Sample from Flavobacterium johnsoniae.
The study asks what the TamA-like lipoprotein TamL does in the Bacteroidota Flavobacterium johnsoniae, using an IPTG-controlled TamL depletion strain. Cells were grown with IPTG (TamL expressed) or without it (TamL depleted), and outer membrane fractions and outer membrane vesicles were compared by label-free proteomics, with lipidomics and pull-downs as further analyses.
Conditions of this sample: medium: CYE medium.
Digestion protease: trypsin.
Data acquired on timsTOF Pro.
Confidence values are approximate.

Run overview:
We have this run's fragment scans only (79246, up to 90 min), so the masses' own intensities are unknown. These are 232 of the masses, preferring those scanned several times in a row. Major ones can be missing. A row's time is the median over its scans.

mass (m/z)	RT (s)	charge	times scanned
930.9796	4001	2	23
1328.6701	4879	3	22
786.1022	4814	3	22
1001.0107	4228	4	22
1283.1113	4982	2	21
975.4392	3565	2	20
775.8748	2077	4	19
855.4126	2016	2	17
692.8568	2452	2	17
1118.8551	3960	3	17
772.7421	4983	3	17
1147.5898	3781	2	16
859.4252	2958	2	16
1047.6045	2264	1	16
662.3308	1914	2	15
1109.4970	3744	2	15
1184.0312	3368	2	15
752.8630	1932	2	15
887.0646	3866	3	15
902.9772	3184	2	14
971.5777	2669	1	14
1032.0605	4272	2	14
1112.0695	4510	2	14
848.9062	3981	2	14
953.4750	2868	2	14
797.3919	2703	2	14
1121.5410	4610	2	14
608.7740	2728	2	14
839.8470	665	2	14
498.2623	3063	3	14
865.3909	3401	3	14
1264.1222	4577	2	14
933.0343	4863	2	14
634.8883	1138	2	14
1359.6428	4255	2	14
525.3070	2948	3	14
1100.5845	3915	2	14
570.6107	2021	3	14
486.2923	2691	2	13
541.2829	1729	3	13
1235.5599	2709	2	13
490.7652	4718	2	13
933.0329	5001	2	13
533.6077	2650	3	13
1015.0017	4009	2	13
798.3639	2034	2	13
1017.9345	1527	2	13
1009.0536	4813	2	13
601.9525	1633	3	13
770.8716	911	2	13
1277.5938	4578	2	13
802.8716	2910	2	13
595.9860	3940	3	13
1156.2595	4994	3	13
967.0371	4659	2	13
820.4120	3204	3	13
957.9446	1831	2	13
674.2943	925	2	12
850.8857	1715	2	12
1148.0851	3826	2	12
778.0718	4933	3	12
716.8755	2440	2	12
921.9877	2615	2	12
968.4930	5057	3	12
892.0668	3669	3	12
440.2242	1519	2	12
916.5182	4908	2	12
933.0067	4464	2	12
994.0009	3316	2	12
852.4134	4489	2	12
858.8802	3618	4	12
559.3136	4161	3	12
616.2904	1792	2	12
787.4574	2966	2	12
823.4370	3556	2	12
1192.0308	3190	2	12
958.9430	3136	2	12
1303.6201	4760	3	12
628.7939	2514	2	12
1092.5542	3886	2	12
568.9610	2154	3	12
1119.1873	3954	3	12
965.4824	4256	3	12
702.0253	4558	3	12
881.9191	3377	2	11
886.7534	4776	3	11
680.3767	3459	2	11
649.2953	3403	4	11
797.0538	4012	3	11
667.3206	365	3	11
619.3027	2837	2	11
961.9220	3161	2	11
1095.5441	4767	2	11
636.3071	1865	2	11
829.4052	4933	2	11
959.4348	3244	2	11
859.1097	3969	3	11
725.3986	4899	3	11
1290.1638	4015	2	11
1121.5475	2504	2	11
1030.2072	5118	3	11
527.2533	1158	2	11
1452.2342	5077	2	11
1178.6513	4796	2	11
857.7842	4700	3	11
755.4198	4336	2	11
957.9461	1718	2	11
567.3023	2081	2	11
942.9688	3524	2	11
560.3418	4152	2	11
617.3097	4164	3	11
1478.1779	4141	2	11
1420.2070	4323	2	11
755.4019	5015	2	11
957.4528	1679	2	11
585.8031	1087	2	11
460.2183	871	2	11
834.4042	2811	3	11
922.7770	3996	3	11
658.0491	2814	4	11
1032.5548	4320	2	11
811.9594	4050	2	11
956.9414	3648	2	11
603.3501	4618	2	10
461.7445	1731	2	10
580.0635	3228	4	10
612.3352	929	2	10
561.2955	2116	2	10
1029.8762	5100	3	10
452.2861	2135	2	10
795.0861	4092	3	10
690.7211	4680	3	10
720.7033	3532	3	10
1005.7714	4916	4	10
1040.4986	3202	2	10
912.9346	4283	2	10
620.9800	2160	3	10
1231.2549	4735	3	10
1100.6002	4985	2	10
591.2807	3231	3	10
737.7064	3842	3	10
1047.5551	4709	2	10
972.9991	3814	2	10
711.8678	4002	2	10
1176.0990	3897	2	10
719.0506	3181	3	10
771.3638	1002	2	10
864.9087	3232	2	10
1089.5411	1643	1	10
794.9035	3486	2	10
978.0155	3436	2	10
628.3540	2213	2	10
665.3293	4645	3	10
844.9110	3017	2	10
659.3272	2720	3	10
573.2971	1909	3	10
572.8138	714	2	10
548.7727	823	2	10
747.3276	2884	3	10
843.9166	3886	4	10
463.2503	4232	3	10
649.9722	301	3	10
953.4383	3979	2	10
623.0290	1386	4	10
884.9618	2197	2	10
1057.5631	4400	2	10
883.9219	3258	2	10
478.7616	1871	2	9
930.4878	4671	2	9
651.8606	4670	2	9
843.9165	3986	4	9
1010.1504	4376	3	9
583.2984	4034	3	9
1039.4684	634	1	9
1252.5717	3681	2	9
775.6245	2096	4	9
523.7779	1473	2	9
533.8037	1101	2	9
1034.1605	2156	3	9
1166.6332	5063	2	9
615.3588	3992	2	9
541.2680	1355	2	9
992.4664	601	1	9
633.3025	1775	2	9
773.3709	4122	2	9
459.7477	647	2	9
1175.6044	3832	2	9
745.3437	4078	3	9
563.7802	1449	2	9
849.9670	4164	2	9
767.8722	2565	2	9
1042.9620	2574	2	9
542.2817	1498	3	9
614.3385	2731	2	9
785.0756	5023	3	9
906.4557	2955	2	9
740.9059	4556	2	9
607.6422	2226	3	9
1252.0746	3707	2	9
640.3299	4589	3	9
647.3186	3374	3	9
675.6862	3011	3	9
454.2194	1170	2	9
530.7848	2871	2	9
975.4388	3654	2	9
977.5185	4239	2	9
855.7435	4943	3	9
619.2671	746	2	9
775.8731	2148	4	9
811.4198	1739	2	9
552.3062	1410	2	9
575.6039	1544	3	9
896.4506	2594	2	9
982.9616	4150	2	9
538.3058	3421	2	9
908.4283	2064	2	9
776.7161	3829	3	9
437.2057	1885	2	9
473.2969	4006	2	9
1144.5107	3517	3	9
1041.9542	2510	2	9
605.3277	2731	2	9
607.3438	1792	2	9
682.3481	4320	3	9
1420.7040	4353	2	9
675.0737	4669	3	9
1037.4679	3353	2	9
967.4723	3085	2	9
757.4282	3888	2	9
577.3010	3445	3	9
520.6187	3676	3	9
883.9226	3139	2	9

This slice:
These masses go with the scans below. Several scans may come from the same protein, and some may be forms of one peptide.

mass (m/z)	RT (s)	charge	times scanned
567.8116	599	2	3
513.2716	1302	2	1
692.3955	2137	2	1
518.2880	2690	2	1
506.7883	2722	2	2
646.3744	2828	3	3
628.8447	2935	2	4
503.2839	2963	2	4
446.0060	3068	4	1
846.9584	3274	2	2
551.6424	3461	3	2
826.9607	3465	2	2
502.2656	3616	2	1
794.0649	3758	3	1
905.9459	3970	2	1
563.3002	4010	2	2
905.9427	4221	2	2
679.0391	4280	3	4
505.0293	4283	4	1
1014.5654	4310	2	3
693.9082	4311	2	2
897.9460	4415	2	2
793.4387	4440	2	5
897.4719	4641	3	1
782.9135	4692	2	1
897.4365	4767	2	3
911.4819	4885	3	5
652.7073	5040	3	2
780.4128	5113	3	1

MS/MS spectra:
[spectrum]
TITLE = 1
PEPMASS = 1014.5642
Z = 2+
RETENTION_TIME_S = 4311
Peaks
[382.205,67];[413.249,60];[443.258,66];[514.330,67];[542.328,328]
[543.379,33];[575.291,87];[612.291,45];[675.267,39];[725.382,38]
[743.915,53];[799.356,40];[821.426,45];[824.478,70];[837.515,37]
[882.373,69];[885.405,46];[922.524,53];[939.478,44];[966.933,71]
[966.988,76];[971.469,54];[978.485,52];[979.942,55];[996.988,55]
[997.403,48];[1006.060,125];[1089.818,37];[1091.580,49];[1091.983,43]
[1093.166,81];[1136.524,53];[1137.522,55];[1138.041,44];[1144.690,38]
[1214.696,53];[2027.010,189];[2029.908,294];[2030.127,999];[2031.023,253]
Annotation: 443.258 is b4, 514.330 is a5, 542.328 is b5, 743.915 is y13++, 824.478 is b8, 939.478 is b9, 1006.060 is p-NH3++
Possible peptides:
- SQVKVPGQDSFIILNNIR (toss-up)
From: 3-hydroxyacyl-CoA dehydrogenase, NAD-binding (Fjoh_4753, A5FAL7), if the peptide is right

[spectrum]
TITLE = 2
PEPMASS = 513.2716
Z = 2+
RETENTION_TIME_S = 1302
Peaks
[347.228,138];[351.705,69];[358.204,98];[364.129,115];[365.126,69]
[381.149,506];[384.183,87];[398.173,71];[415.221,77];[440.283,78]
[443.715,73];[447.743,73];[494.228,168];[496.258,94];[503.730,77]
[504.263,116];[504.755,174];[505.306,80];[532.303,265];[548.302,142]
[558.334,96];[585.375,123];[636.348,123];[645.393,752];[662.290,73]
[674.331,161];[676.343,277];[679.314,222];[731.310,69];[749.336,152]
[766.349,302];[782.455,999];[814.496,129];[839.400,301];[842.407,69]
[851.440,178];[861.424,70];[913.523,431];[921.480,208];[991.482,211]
Annotation: 347.228 is y3, 364.129 is b3-NH3, 381.149 is b3, 447.743 is y8-NH3++, 494.228 is b4, 504.263 is p-H2O++, 504.755 is p-NH3++, 532.303 is y5, 645.393 is y6, 662.290 is b6-NH3, 679.314 is b6, 749.336 is b7-NH3, 766.349 is b7, 782.455 is y7, 861.424 is b8-H2O
Possible peptides:
- NEHLANSLK (near certain)
From: 3-hydroxyacyl-CoA dehydrogenase, NAD-binding (Fjoh_4753, A5FAL7)

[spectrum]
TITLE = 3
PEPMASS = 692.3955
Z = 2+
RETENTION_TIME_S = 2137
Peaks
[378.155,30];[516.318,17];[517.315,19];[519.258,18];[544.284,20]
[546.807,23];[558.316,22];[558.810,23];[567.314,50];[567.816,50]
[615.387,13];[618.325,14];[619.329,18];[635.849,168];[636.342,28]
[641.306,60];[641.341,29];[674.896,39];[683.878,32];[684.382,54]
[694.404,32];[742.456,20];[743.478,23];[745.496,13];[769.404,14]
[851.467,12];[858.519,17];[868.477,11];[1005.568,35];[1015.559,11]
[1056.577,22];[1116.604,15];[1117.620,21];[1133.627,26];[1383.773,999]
Annotation: 516.318 is y4, 519.258 is internal QFDK, 558.316 is y9-H2O++, 558.810 is y9-NH3++, 567.314 is y9++, 567.816 is y9++ isotope, 615.387 is y5, 635.849 is y10++, 641.306 is b5, 683.878 is p-NH3++, 743.478 is y6, 769.404 is b6, 858.519 is y7, 868.477 is b7, 1005.568 is y8, 1116.604 is y9-NH3, 1133.627 is y9, 1383.773 is p
Possible peptides:
- LHQFDKVEIVR (near certain)
From: Serine--tRNA ligase (SAMN05444388_10839, A0A1M5R7Y6)

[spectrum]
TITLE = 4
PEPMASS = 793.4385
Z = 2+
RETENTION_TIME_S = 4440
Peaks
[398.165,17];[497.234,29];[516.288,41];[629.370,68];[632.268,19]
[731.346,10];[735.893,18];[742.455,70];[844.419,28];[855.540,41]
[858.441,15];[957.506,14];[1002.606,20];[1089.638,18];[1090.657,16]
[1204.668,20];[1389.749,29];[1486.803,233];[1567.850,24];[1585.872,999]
Annotation: 398.165 is internal PGQD, 497.234 is b5, 516.288 is y4, 629.370 is y5, 632.268 is internal PGQDSF, 742.455 is y6, 844.419 is b8, 855.540 is y7, 957.506 is b9, 1002.606 is y8, 1089.638 is y9, 1204.668 is y10, 1389.749 is y12, 1486.803 is y13, 1585.872 is p
Possible peptides:
- VPGQDSFIILNNIR (near certain)
From: 3-hydroxyacyl-CoA dehydrogenase, NAD-binding (Fjoh_4753, A5FAL7)

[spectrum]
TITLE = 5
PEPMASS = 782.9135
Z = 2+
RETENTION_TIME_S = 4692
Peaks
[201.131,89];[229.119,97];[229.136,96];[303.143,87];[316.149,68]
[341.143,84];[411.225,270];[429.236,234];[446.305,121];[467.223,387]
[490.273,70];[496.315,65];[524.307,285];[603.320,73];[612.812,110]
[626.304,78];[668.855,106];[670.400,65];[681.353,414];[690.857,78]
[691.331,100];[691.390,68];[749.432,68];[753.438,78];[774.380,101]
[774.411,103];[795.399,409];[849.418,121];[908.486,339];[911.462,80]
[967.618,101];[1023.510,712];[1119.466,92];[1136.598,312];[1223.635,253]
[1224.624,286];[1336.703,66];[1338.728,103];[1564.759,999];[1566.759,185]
Annotation: 229.119 is b2, 316.149 is internal SLD, 411.225 is b4-H2O, 429.236 is b4, 467.223 is y3, 524.307 is b5-H2O, 603.320 is y10-H2O++, 668.855 is y11++, 681.353 is y5, 774.411 is p-NH3++, 795.399 is y6, 908.486 is y7, 1023.510 is y8, 1136.598 is y9, 1223.635 is y10, 1336.703 is y11
Possible peptides:
- DILSLDLNTLEYR (near certain)
From: 3-hydroxyacyl-CoA dehydrogenase, NAD-binding (Fjoh_4753, A5FAL7)

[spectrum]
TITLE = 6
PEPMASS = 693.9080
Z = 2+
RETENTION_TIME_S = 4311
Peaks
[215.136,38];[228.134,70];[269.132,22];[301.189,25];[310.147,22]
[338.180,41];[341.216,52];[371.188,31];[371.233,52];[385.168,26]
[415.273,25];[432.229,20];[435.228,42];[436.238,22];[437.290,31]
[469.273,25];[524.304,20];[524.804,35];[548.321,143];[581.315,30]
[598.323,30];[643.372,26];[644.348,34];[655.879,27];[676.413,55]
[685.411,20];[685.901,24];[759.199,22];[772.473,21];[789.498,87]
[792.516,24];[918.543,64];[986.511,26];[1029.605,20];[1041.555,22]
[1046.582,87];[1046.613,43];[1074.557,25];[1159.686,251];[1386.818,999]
Annotation: 228.134 is b2, 338.180 is y2, 341.216 is b3, 435.228 is y3, 469.273 is b4, 548.321 is y4, 598.323 is b5, 676.413 is y5, 772.473 is y6-NH3, 789.498 is y6, 918.543 is y7, 1046.613 is y8, 1159.686 is y9, 1386.818 is p
Possible peptides:
- NILQELKLPYR (near certain)
From: Serine--tRNA ligase (SAMN05444388_10839, A0A1M5R7Y6)

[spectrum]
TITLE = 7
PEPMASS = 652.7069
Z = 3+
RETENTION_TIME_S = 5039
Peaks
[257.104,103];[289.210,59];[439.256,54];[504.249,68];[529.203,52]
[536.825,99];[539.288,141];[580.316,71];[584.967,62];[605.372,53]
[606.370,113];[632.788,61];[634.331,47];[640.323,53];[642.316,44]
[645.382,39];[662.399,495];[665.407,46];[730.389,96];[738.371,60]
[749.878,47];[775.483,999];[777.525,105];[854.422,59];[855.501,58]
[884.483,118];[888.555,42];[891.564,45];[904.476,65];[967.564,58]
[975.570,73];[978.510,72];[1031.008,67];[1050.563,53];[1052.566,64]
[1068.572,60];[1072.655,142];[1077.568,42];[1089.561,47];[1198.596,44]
Annotation: 439.256 is b4-H2O, 536.825 is y10++, 605.372 is y5, 645.382 is y6-NH3, 662.399 is y6, 775.483 is y7, 884.483 is b8, 888.555 is y8, 1050.563 is b10-H2O, 1068.572 is b10, 1072.655 is y10
Possible peptides:
- ITIENVVDPSIIGGFILR (very likely)
From: ATP synthase subunit delta (atpH, A5FL33)

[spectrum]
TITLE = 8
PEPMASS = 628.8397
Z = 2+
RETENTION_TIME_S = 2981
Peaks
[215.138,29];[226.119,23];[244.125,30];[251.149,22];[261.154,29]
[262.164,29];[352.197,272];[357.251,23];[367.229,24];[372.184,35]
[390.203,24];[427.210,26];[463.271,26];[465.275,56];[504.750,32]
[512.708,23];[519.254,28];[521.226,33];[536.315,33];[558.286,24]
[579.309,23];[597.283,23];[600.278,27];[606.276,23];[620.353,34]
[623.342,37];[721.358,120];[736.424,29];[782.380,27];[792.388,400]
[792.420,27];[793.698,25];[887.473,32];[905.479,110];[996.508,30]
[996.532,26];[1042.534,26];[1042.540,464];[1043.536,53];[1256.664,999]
Annotation: 215.138 is b2, 244.125 is y2-NH3, 261.154 is y2, 352.197 is b3, 372.184 is y3-H2O, 390.203 is y3, 465.275 is b4, 521.226 is y4, 536.315 is b5, 623.342 is b6, 721.358 is y6, 736.424 is b7, 792.388 is y7, 887.473 is y8-H2O, 905.479 is y8, 996.508 is b9, 1042.534 is y9, 1256.664 is p
Possible peptides:
- TLHIASLMENK (near certain)
From: 16S rRNA (Cytosine967-C5)-methyltransferase (SAMN05444388_102336, A0A1M5J1I5)

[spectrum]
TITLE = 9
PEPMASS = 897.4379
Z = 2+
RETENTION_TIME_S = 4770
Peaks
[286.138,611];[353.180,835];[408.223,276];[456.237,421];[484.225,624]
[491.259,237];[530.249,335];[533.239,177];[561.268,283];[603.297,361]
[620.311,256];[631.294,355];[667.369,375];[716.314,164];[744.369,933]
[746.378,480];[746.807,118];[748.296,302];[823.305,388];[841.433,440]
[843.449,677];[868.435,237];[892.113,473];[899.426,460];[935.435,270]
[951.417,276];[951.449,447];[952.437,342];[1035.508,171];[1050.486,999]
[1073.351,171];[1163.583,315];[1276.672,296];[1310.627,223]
Annotation: 353.180 is b4, 484.225 is b5, 533.239 is y5-NH3, 603.297 is a6, 631.294 is b6, 744.369 is b7, 843.449 is b8, 951.417 is y9, 1050.486 is y10, 1163.583 is y11, 1310.627 is y12
Possible peptides:
- (-17.03)-QALGMFLVGTDQM(+15.99)QAGK (very likely)
From: 3-hydroxyacyl-CoA dehydrogenase, NAD-binding (Fjoh_4753, A5FAL7)

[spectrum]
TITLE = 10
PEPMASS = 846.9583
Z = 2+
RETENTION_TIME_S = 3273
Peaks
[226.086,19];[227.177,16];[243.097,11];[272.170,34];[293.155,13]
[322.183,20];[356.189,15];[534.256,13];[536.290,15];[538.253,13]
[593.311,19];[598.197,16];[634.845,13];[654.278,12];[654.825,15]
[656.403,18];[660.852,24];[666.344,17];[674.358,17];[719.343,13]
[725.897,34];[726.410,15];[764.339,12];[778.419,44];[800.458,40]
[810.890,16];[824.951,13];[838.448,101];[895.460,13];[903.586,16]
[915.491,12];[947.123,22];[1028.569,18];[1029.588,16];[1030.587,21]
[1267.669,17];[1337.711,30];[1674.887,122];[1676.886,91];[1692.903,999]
Annotation: 226.086 is b2-NH3, 272.170 is y2, 322.183 is internal LAH, 356.189 is b3, 654.825 is b13++, 656.403 is y6, 660.852 is y13-NH3++, 725.897 is y14++, 726.410 is y7-NH3, 778.419 is b7, 800.458 is y8, 838.448 is p-NH3++, 915.491 is y9, 1028.569 is y10, 1337.711 is y13, 1692.903 is p
Possible peptides:
- NQLAHTLN(+0.98)GSSLALPR (near certain)
From: Serine--tRNA ligase (SAMN05444388_10839, A0A1M5R7Y6)

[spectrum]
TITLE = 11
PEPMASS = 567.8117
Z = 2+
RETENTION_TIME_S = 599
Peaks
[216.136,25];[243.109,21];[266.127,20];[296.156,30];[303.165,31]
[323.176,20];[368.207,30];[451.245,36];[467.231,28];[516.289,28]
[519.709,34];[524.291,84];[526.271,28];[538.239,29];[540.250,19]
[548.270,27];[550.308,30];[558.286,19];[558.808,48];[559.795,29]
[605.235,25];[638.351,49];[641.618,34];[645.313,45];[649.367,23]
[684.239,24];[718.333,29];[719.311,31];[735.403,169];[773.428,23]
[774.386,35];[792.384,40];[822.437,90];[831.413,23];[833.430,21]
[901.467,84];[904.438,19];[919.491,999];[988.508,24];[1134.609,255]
Annotation: 216.136 is b2, 296.156 is b3-NH3, 368.207 is y6++, 451.245 is y8-H2O++, 524.291 is y9++, 558.808 is p-H2O++, 638.351 is y5, 735.403 is y6, 773.428 is b7, 822.437 is y7, 901.467 is y8-H2O, 919.491 is y8, 988.508 is b9
Possible peptides:
- SKPSPIYSQK (near certain)
From: 3-hydroxyacyl-CoA dehydrogenase, NAD-binding (Fjoh_4753, A5FAL7)

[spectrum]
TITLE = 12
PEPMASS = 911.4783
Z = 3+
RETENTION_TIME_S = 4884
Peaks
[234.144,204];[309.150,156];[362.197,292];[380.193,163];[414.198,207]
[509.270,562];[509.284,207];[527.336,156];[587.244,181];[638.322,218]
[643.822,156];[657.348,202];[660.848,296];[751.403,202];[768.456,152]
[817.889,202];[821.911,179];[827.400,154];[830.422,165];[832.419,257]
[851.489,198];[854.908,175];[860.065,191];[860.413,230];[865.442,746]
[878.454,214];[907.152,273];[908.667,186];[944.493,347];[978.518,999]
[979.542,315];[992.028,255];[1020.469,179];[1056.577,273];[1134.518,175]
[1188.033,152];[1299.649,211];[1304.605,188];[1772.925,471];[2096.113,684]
Annotation: 234.144 is y2, 362.197 is y3, 380.193 is b7++, 414.198 is internal QDLG, 509.270 is y4, 638.322 is y5, 660.848 is y12++, 751.403 is y6, 830.422 is b8, 865.442 is y7, 978.518 is y8, 1056.577 is b10, 1299.649 is b12, 1772.925 is y16-NH3
Possible peptides:
- KVWSNSGAIIQDLGDGILNLEFQSK (near certain)
From: 3-hydroxyacyl-CoA dehydrogenase, NAD-binding (Fjoh_4753, A5FAL7)

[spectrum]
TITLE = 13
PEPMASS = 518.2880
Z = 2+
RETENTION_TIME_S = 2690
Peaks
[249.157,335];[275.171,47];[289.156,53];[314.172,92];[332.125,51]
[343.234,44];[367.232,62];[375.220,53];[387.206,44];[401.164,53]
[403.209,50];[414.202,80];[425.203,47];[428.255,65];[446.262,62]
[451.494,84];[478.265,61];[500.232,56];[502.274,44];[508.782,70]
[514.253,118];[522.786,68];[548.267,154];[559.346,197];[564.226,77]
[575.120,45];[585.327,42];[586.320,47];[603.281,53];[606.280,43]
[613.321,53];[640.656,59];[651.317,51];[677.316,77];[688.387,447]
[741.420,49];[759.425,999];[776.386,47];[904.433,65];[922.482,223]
Annotation: 249.157 is a2, 314.172 is internal AEI, 375.220 is y3, 428.255 is y4-H2O, 446.262 is y4, 559.346 is y5, 688.387 is y6, 741.420 is y7-H2O, 759.425 is y7, 922.482 is y8
Possible peptides:
- LYAEIAEVK (near certain)
From: 16S rRNA (Cytosine967-C5)-methyltransferase (SAMN05444388_102336, A0A1M5J1I5)

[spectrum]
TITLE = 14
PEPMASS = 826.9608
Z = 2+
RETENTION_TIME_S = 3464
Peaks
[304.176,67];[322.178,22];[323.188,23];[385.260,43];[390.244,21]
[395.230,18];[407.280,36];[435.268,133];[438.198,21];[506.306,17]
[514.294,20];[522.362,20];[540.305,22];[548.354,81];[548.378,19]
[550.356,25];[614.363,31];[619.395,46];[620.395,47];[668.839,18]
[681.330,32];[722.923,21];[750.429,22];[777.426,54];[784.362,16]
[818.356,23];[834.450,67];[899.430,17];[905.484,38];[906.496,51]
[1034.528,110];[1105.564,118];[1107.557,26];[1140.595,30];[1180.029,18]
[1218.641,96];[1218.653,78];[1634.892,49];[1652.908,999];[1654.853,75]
Annotation: 304.176 is b3-H2O, 385.260 is y3, 407.280 is a4, 435.268 is b4, 548.354 is b5, 614.363 is y5, 619.395 is b6, 722.923 is y13++, 777.426 is y6, 834.450 is y7, 905.484 is y8, 1034.528 is y9, 1105.564 is y10, 1140.595 is b11, 1218.653 is y11, 1652.908 is p
Possible peptides:
- HALLLAEAGYTQPIR (near certain)
From: 3-hydroxyacyl-CoA dehydrogenase, NAD-binding (Fjoh_4753, A5FAL7)

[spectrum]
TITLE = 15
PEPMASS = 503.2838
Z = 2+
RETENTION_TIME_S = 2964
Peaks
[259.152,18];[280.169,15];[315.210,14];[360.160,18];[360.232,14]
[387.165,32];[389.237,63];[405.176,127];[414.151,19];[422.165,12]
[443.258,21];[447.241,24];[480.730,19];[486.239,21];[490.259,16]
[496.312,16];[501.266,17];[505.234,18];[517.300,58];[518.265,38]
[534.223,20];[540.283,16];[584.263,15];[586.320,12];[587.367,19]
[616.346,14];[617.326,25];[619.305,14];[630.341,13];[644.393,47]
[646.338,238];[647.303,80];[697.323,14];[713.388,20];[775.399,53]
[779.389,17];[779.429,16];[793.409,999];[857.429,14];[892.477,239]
Annotation: 259.152 is y4++, 360.232 is b3, 387.165 is internal FEQ-H2O, 389.237 is y3, 405.176 is internal FEQ, 517.300 is y4, 617.326 is b5, 646.338 is y5, 713.388 is b6-NH3, 775.399 is y6-H2O, 793.409 is y6, 892.477 is y7
Possible peptides:
- LVFEQIEK (near certain)
From: 3-hydroxyacyl-CoA dehydrogenase, NAD-binding (Fjoh_4753, A5FAL7)

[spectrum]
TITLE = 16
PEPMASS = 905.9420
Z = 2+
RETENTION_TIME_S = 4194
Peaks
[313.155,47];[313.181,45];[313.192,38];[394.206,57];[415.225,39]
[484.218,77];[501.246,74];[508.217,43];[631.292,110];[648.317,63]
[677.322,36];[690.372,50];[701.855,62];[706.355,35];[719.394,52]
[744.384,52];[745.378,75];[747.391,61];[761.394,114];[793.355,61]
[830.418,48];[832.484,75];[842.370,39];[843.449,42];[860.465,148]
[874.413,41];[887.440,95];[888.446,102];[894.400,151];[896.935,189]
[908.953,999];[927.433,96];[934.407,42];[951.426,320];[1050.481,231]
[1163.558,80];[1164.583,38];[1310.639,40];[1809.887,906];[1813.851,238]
Against scan 9, the neutral mass is about 17.01 Da heavier. Recurring here: scan 9's y9, y10, y11 and y12. Moved by the same mass: that scan's b5 to 501.246, b6 to 648.317, b7 to 761.394, b8 to 860.465.
Annotation: 313.192 is b3, 484.218 is b5-NH3, 501.246 is b5, 631.292 is b6-NH3, 648.317 is b6, 744.384 is b7-NH3, 761.394 is b7, 793.355 is y7, 843.449 is b8-NH3, 860.465 is b8, 894.400 is y8, 896.935 is p-H2O++, 934.407 is y9-NH3, 951.426 is y9, 1050.481 is y10, 1163.558 is y11, 1310.639 is y12
Possible peptides:
- QALGMFLVGTDQM(+15.99)QAGK (very likely)
From: 3-hydroxyacyl-CoA dehydrogenase, NAD-binding (Fjoh_4753, A5FAL7)

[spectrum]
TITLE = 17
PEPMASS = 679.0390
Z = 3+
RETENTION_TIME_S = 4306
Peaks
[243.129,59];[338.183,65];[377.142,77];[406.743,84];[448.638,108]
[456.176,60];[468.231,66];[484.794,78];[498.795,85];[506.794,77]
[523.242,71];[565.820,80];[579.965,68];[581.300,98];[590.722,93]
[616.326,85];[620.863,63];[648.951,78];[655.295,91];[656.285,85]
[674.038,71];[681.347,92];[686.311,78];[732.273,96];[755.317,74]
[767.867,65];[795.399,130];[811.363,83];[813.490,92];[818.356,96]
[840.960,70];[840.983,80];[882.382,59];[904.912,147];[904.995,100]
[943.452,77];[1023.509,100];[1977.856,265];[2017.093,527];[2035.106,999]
Relative to scan 5, this peptide measures about 470.28 Da heavier. The peaks in common include that scan's y5, y6 and y8.
Annotation: 338.183 is y2, 406.743 is b7++, 620.863 is b11++, 681.347 is y5, 795.399 is y6, 840.960 is b15-NH3++, 1023.509 is y8, 2035.106 is p
Possible peptides:
- KVDKDILSLDLNTLEYR (very likely)
From: 3-hydroxyacyl-CoA dehydrogenase, NAD-binding (Fjoh_4753, A5FAL7)

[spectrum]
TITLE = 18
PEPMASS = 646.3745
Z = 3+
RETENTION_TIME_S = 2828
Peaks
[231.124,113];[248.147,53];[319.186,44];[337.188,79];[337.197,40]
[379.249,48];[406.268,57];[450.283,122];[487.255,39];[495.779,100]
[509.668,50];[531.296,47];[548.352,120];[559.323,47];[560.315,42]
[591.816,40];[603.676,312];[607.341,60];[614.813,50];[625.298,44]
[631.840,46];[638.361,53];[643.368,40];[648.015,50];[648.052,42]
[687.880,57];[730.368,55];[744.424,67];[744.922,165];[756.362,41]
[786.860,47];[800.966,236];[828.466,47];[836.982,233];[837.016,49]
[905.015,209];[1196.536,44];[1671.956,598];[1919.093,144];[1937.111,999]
Annotation: 248.147 is b2-H2O, 319.186 is b3-H2O, 337.197 is b3, 450.283 is b4, 495.779 is y8++, 531.296 is y9++, 603.676 is y16+++, 687.880 is y12++, 744.424 is y13++, 800.966 is y14++, 905.015 is y16++, 1671.956 is y15, 1937.111 is p
Possible peptides:
- KHALLLAEAGYTQPIRR (very likely)
From: 3-hydroxyacyl-CoA dehydrogenase, NAD-binding (Fjoh_4753, A5FAL7)

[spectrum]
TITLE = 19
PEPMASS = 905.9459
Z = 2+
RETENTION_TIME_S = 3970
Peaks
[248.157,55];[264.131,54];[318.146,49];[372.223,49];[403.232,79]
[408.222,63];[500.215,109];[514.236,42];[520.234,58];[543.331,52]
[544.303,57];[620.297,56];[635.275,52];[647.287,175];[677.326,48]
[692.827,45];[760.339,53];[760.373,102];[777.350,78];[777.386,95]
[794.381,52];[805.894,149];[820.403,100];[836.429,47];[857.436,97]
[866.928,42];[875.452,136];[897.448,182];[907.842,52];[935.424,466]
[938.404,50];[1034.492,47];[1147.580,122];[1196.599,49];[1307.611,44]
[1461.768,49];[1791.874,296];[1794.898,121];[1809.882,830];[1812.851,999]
Annotation: 318.146 is internal LGM(+15.99), 403.232 is y4, 500.215 is b5-NH3, 647.287 is b6-NH3, 760.339 is y7-NH3, 760.373 is b7-NH3, 777.350 is y7, 777.386 is b7, 897.448 is p-NH3++, 935.424 is y9, 1034.492 is y10, 1147.580 is y11
Possible peptides:
- QALGM(+15.99)FLVGTDQMQAGK (very likely)
From: 3-hydroxyacyl-CoA dehydrogenase, NAD-binding (Fjoh_4753, A5FAL7)

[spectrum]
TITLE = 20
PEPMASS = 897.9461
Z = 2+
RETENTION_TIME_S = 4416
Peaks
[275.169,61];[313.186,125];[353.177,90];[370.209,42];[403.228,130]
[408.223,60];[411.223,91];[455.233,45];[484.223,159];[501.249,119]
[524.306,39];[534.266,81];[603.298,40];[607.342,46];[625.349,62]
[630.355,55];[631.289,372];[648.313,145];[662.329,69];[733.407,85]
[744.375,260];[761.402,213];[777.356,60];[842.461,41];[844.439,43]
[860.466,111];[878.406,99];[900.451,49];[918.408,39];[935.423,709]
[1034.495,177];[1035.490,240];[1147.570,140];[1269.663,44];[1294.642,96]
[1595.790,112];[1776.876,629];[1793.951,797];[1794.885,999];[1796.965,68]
Compared with scan 16, the neutral mass is about 15.99 Da lighter. Recurring here: scan 16's b3, b5, b6, b7 and b8. Shifted by that mass: scan 16's y7 to 777.356, y8 to 878.406, y9 to 935.423, y10 to 1034.495, y11 to 1147.570.
Annotation: 275.169 is y3, 313.186 is b3, 353.177 is b4-NH3, 370.209 is b4, 403.228 is y4, 484.223 is b5-NH3, 501.249 is b5, 534.266 is y5, 631.289 is b6-NH3, 648.313 is b6, 662.329 is y6, 733.407 is a7, 744.375 is b7-NH3, 761.402 is b7, 777.356 is y7, 842.461 is b8-H2O, 860.466 is b8, 878.406 is y8, 900.451 is b9-NH3, 918.408 is y9-NH3, 935.423 is y9, 1034.495 is y10, 1147.570 is y11, 1294.642 is y12, 1595.790 is y15, 1794.885 is p
Possible peptides:
- QALGMFLVGTDQMQAGK (near certain)
From: 3-hydroxyacyl-CoA dehydrogenase, NAD-binding (Fjoh_4753, A5FAL7)

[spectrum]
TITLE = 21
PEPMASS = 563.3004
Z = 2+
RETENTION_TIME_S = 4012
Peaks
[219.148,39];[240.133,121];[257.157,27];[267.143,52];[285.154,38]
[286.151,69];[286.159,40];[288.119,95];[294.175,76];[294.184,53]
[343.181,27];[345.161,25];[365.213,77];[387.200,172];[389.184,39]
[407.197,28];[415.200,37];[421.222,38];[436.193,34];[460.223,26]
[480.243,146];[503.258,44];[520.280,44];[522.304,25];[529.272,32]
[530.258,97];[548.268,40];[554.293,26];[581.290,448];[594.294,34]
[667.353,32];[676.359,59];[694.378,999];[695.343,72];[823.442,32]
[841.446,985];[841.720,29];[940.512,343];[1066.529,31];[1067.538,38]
Annotation: 257.157 is a3, 267.143 is b3-H2O, 285.154 is b3, 288.119 is internal TDA, 294.184 is y2, 365.213 is y3, 415.200 is b4-NH3, 421.222 is y7++, 480.243 is y4, 554.293 is p-H2O++, 581.290 is y5, 676.359 is y6-H2O, 694.378 is y6, 823.442 is y7-H2O, 841.446 is y7, 940.512 is y8
Possible peptides:
- ANVFLTDAFK (near certain)
From: 16S rRNA (Cytosine967-C5)-methyltransferase (SAMN05444388_102336, A0A1M5J1I5)

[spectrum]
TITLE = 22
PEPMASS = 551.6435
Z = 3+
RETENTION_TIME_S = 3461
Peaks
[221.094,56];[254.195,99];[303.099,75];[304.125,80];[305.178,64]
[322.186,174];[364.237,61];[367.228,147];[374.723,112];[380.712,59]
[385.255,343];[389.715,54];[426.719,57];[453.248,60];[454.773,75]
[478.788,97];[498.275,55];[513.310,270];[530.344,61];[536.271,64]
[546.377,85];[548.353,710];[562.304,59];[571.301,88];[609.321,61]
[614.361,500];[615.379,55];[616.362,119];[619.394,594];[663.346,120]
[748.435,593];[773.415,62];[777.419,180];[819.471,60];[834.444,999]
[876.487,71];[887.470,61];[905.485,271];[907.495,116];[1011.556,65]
Same neutral mass as scan 14, in a different charge state and at about the same time. Shared peaks include scan 14's b5, b6, y3, y5, y6, y7 and y8.
Annotation: 322.186 is b3, 374.723 is b7++, 385.255 is y3, 453.248 is y8++, 513.310 is y4, 530.344 is b5-H2O, 548.353 is b5, 614.361 is y5, 619.394 is b6, 748.435 is b7, 777.419 is y6, 819.471 is b8, 834.444 is y7, 876.487 is b9, 887.470 is y8-H2O, 905.485 is y8
Possible peptides:
- HALLLAEAGYTQPIR (near certain)
From: 3-hydroxyacyl-CoA dehydrogenase, NAD-binding (Fjoh_4753, A5FAL7)

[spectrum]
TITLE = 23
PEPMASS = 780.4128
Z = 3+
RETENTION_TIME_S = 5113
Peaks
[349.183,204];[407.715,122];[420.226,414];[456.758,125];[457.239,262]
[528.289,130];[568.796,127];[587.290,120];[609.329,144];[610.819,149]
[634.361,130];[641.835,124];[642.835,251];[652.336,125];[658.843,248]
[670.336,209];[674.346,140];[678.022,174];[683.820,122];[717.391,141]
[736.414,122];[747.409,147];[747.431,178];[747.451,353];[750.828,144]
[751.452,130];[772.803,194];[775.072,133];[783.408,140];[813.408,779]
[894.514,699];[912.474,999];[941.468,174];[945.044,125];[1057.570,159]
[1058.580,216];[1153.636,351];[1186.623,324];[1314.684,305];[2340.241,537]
Annotation: 420.226 is y4, 457.239 is b4, 568.796 is b10-NH3++, 634.361 is y6, 641.835 is b11++, 747.451 is y7, 813.408 is b7, 894.514 is y8, 912.474 is b8, 1057.570 is y9, 1153.636 is b10, 1186.623 is y10, 1314.684 is y11
Possible peptides:
- KNDVELNVLQEYFLTIAMAK (near certain)
From: 3-hydroxyacyl-CoA dehydrogenase, NAD-binding (Fjoh_4753, A5FAL7)

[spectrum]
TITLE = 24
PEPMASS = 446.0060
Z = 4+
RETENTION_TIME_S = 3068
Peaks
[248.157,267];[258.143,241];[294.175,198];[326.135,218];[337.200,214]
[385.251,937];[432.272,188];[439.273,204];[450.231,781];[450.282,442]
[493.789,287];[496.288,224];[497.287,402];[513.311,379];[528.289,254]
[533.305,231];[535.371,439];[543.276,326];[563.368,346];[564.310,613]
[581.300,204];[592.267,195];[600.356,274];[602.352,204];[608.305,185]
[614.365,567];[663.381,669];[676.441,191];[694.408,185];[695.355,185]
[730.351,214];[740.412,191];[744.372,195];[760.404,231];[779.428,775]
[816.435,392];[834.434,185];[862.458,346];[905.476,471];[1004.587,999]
Relative to scan 22, the neutral mass is about 128.09 Da heavier. Recurring here: that scan's y3, y4, y5, y7 and y8. Shifted by that mass: that scan's b3 to 450.282 (b4 here), b5 to 676.441 (b6 here), b9 to 1004.587 (b10 here).
Annotation: 337.200 is b3, 385.251 is y3, 432.272 is b4-H2O, 450.282 is b4, 493.789 is b10-H2O++, 496.288 is y4-NH3, 513.311 is y4, 535.371 is a5, 563.368 is b5, 614.365 is y5, 676.441 is b6, 760.404 is y6-NH3, 816.435 is y7-H2O, 834.434 is y7, 905.476 is y8, 1004.587 is b10
Possible peptides:
- KHALLLAEAGYTQPIR (near certain)
From: 3-hydroxyacyl-CoA dehydrogenase, NAD-binding (Fjoh_4753, A5FAL7)

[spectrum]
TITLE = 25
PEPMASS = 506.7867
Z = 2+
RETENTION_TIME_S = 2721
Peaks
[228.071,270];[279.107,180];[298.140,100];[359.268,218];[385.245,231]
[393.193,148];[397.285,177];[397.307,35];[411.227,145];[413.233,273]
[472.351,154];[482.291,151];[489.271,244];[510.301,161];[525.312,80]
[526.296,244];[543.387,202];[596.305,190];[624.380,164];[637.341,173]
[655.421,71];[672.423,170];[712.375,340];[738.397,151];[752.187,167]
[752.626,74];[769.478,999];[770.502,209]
Annotation: 298.140 is internal PEA, 359.268 is y3, 385.245 is y7++, 411.227 is internal PEAL, 472.351 is y4, 543.387 is y5, 672.423 is y6, 769.478 is y7
Possible peptides:
- DQPEALVLK (near certain)
From: 16S rRNA (Cytosine967-C5)-methyltransferase (SAMN05444388_102336, A0A1M5J1I5)

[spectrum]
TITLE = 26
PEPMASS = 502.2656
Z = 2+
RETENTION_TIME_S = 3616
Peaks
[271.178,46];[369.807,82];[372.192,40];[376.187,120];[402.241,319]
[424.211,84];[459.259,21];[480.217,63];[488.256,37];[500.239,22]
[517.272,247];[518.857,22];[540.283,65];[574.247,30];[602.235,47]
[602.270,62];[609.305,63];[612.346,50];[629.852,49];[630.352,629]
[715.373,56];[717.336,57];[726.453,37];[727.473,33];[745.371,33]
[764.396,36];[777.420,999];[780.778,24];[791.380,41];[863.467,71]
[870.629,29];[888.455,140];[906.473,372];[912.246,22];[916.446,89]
Annotation: 271.178 is y2-NH3, 402.241 is y3, 500.239 is y4-NH3, 517.272 is y4, 602.270 is b5, 612.346 is y5-H2O, 630.352 is y5, 777.420 is y6, 888.455 is y7-H2O, 906.473 is y7
Possible peptides:
- PEFIDNIR (near certain)
From: 16S rRNA (Cytosine967-C5)-methyltransferase (SAMN05444388_102336, A0A1M5J1I5)

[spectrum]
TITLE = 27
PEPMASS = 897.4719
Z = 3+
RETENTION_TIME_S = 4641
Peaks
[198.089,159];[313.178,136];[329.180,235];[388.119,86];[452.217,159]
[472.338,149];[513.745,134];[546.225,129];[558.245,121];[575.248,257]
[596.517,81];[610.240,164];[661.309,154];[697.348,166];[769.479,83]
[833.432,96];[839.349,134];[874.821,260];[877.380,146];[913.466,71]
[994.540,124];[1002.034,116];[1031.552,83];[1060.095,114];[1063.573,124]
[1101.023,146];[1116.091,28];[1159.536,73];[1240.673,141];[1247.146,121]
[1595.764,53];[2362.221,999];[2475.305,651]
Annotation: 198.089 is b2-H2O, 329.180 is b3, 575.248 is b5, 769.479 is y7, 1002.034 is y17++, 1101.023 is b19-H2O++, 1116.091 is y19++, 2362.221 is y20, 2475.305 is y21
Possible peptides:
- NTLMDLNIETEYLKDQPEALVLK (very likely)
From: 16S rRNA (Cytosine967-C5)-methyltransferase (SAMN05444388_102336, A0A1M5J1I5)

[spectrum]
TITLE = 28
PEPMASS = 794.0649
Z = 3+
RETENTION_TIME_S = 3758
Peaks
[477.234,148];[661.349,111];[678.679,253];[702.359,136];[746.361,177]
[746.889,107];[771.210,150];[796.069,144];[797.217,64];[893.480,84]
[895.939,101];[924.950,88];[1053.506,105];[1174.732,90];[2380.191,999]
Annotation: 477.234 is b4, 661.349 is b6, 746.361 is y11++, 895.939 is y14++, 2380.191 is p
Possible peptides:
- LYAEIAEVKEPYDRDNLWR (toss-up)
From: 16S rRNA (Cytosine967-C5)-methyltransferase (SAMN05444388_102336, A0A1M5J1I5), if the peptide is right

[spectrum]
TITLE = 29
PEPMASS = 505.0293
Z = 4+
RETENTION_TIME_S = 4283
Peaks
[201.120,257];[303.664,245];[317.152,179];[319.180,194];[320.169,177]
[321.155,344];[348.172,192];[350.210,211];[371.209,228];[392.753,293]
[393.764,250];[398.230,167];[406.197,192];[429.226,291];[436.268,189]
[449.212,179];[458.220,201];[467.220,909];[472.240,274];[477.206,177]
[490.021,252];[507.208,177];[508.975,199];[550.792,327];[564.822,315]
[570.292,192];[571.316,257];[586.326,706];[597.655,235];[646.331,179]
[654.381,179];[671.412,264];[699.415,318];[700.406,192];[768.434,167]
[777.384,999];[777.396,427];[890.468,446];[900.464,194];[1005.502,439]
Annotation: 321.155 is y2-NH3, 350.210 is b6++, 398.230 is b7-NH3++, 406.197 is internal LEY, 449.212 is y3-H2O, 467.220 is y3, 472.240 is internal DKDI, 550.792 is y9-H2O++, 586.326 is b5, 646.331 is y5-NH3, 671.412 is a6, 699.415 is b6, 777.384 is y6, 890.468 is y7, 1005.502 is y8
Possible peptides:
- KVDKDILSLDLNT(-18.01)LEYR (long shot)
From: 3-hydroxyacyl-CoA dehydrogenase, NAD-binding (Fjoh_4753, A5FAL7), if the peptide is right

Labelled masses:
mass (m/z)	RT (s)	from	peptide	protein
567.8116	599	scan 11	SKPSPIYSQK	3-hydroxyacyl-CoA dehydrogenase, NAD-binding (A5FAL7)
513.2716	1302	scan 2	NEHLANSLK	3-hydroxyacyl-CoA dehydrogenase, NAD-binding (A5FAL7)
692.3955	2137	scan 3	LHQFDKVEIVR	Serine--tRNA ligase (A0A1M5R7Y6)
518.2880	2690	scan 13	LYAEIAEVK	16S rRNA (Cytosine967-C5)-methyltransferase (A0A1M5J1I5)
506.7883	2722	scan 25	DQPEALVLK	16S rRNA (Cytosine967-C5)-methyltransferase (A0A1M5J1I5)
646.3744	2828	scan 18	KHALLLAEAGYTQPIRR	3-hydroxyacyl-CoA dehydrogenase, NAD-binding (A5FAL7)
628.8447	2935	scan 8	TLHIASLMENK	16S rRNA (Cytosine967-C5)-methyltransferase (A0A1M5J1I5)
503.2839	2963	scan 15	LVFEQIEK	3-hydroxyacyl-CoA dehydrogenase, NAD-binding (A5FAL7)
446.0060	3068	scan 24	KHALLLAEAGYTQPIR	3-hydroxyacyl-CoA dehydrogenase, NAD-binding (A5FAL7)
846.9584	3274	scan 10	NQLAHTLN(+0.98)GSSLALPR	Serine--tRNA ligase (A0A1M5R7Y6)
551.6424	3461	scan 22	HALLLAEAGYTQPIR	3-hydroxyacyl-CoA dehydrogenase, NAD-binding (A5FAL7)
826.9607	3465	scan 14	HALLLAEAGYTQPIR	3-hydroxyacyl-CoA dehydrogenase, NAD-binding (A5FAL7)
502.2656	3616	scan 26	PEFIDNIR	16S rRNA (Cytosine967-C5)-methyltransferase (A0A1M5J1I5)
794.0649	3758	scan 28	LYAEIAEVKEPYDRDNLWR (uncertain)	16S rRNA (Cytosine967-C5)-methyltransferase (A0A1M5J1I5), if the peptide is right
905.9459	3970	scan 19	QALGM(+15.99)FLVGTDQMQAGK	3-hydroxyacyl-CoA dehydrogenase, NAD-binding (A5FAL7)
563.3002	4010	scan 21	ANVFLTDAFK	16S rRNA (Cytosine967-C5)-methyltransferase (A0A1M5J1I5)
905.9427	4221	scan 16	QALGMFLVGTDQM(+15.99)QAGK	3-hydroxyacyl-CoA dehydrogenase, NAD-binding (A5FAL7)
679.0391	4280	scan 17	KVDKDILSLDLNTLEYR	3-hydroxyacyl-CoA dehydrogenase, NAD-binding (A5FAL7)
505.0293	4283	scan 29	KVDKDILSLDLNT(-18.01)LEYR (only a guess)	3-hydroxyacyl-CoA dehydrogenase, NAD-binding (A5FAL7), if the peptide is right
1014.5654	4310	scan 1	SQVKVPGQDSFIILNNIR (uncertain)	3-hydroxyacyl-CoA dehydrogenase, NAD-binding (A5FAL7), if the peptide is right
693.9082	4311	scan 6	NILQELKLPYR	Serine--tRNA ligase (A0A1M5R7Y6)
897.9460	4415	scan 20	QALGMFLVGTDQMQAGK	3-hydroxyacyl-CoA dehydrogenase, NAD-binding (A5FAL7)
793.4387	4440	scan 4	VPGQDSFIILNNIR	3-hydroxyacyl-CoA dehydrogenase, NAD-binding (A5FAL7)
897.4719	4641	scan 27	NTLMDLNIETEYLKDQPEALVLK	16S rRNA (Cytosine967-C5)-methyltransferase (A0A1M5J1I5)
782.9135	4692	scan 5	DILSLDLNTLEYR	3-hydroxyacyl-CoA dehydrogenase, NAD-binding (A5FAL7)
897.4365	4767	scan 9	(-17.03)-QALGMFLVGTDQM(+15.99)QAGK	3-hydroxyacyl-CoA dehydrogenase, NAD-binding (A5FAL7)
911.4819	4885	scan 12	KVWSNSGAIIQDLGDGILNLEFQSK	3-hydroxyacyl-CoA dehydrogenase, NAD-binding (A5FAL7)
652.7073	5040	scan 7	ITIENVVDPSIIGGFILR	atpH
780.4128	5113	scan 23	KNDVELNVLQEYFLTIAMAK	3-hydroxyacyl-CoA dehydrogenase, NAD-binding (A5FAL7)

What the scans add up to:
- Scans 2, 4, 5, 9, 11, 12, 14, 15, 16, 17, 18, 19, 20, 22, 23 and 24: 12 peptides of 3-hydroxyacyl-CoA dehydrogenase, NAD-binding (Fjoh_4753, A5FAL7). These scans cover residues 63-81, 117-124, 308-324, 459-472, 476-500, 636-655, 689-705 and 714-730 of its 796 residues. Scans 1 and 29 may belong here too.
- Scans 3, 6 and 10: 3 peptides of Serine--tRNA ligase (SAMN05444388_10839, A0A1M5R7Y6). These scans cover residues 280-290, 310-320 and 377-392 of its 423 residues.
- Scans 8, 13, 21, 25, 26 and 27: 6 peptides of 16S rRNA (Cytosine967-C5)-methyltransferase (SAMN05444388_102336, A0A1M5J1I5). These scans cover residues 60-68, 168-190, 193-202, 239-249 and 322-329 of its 404 residues. Scan 28 may belong here too.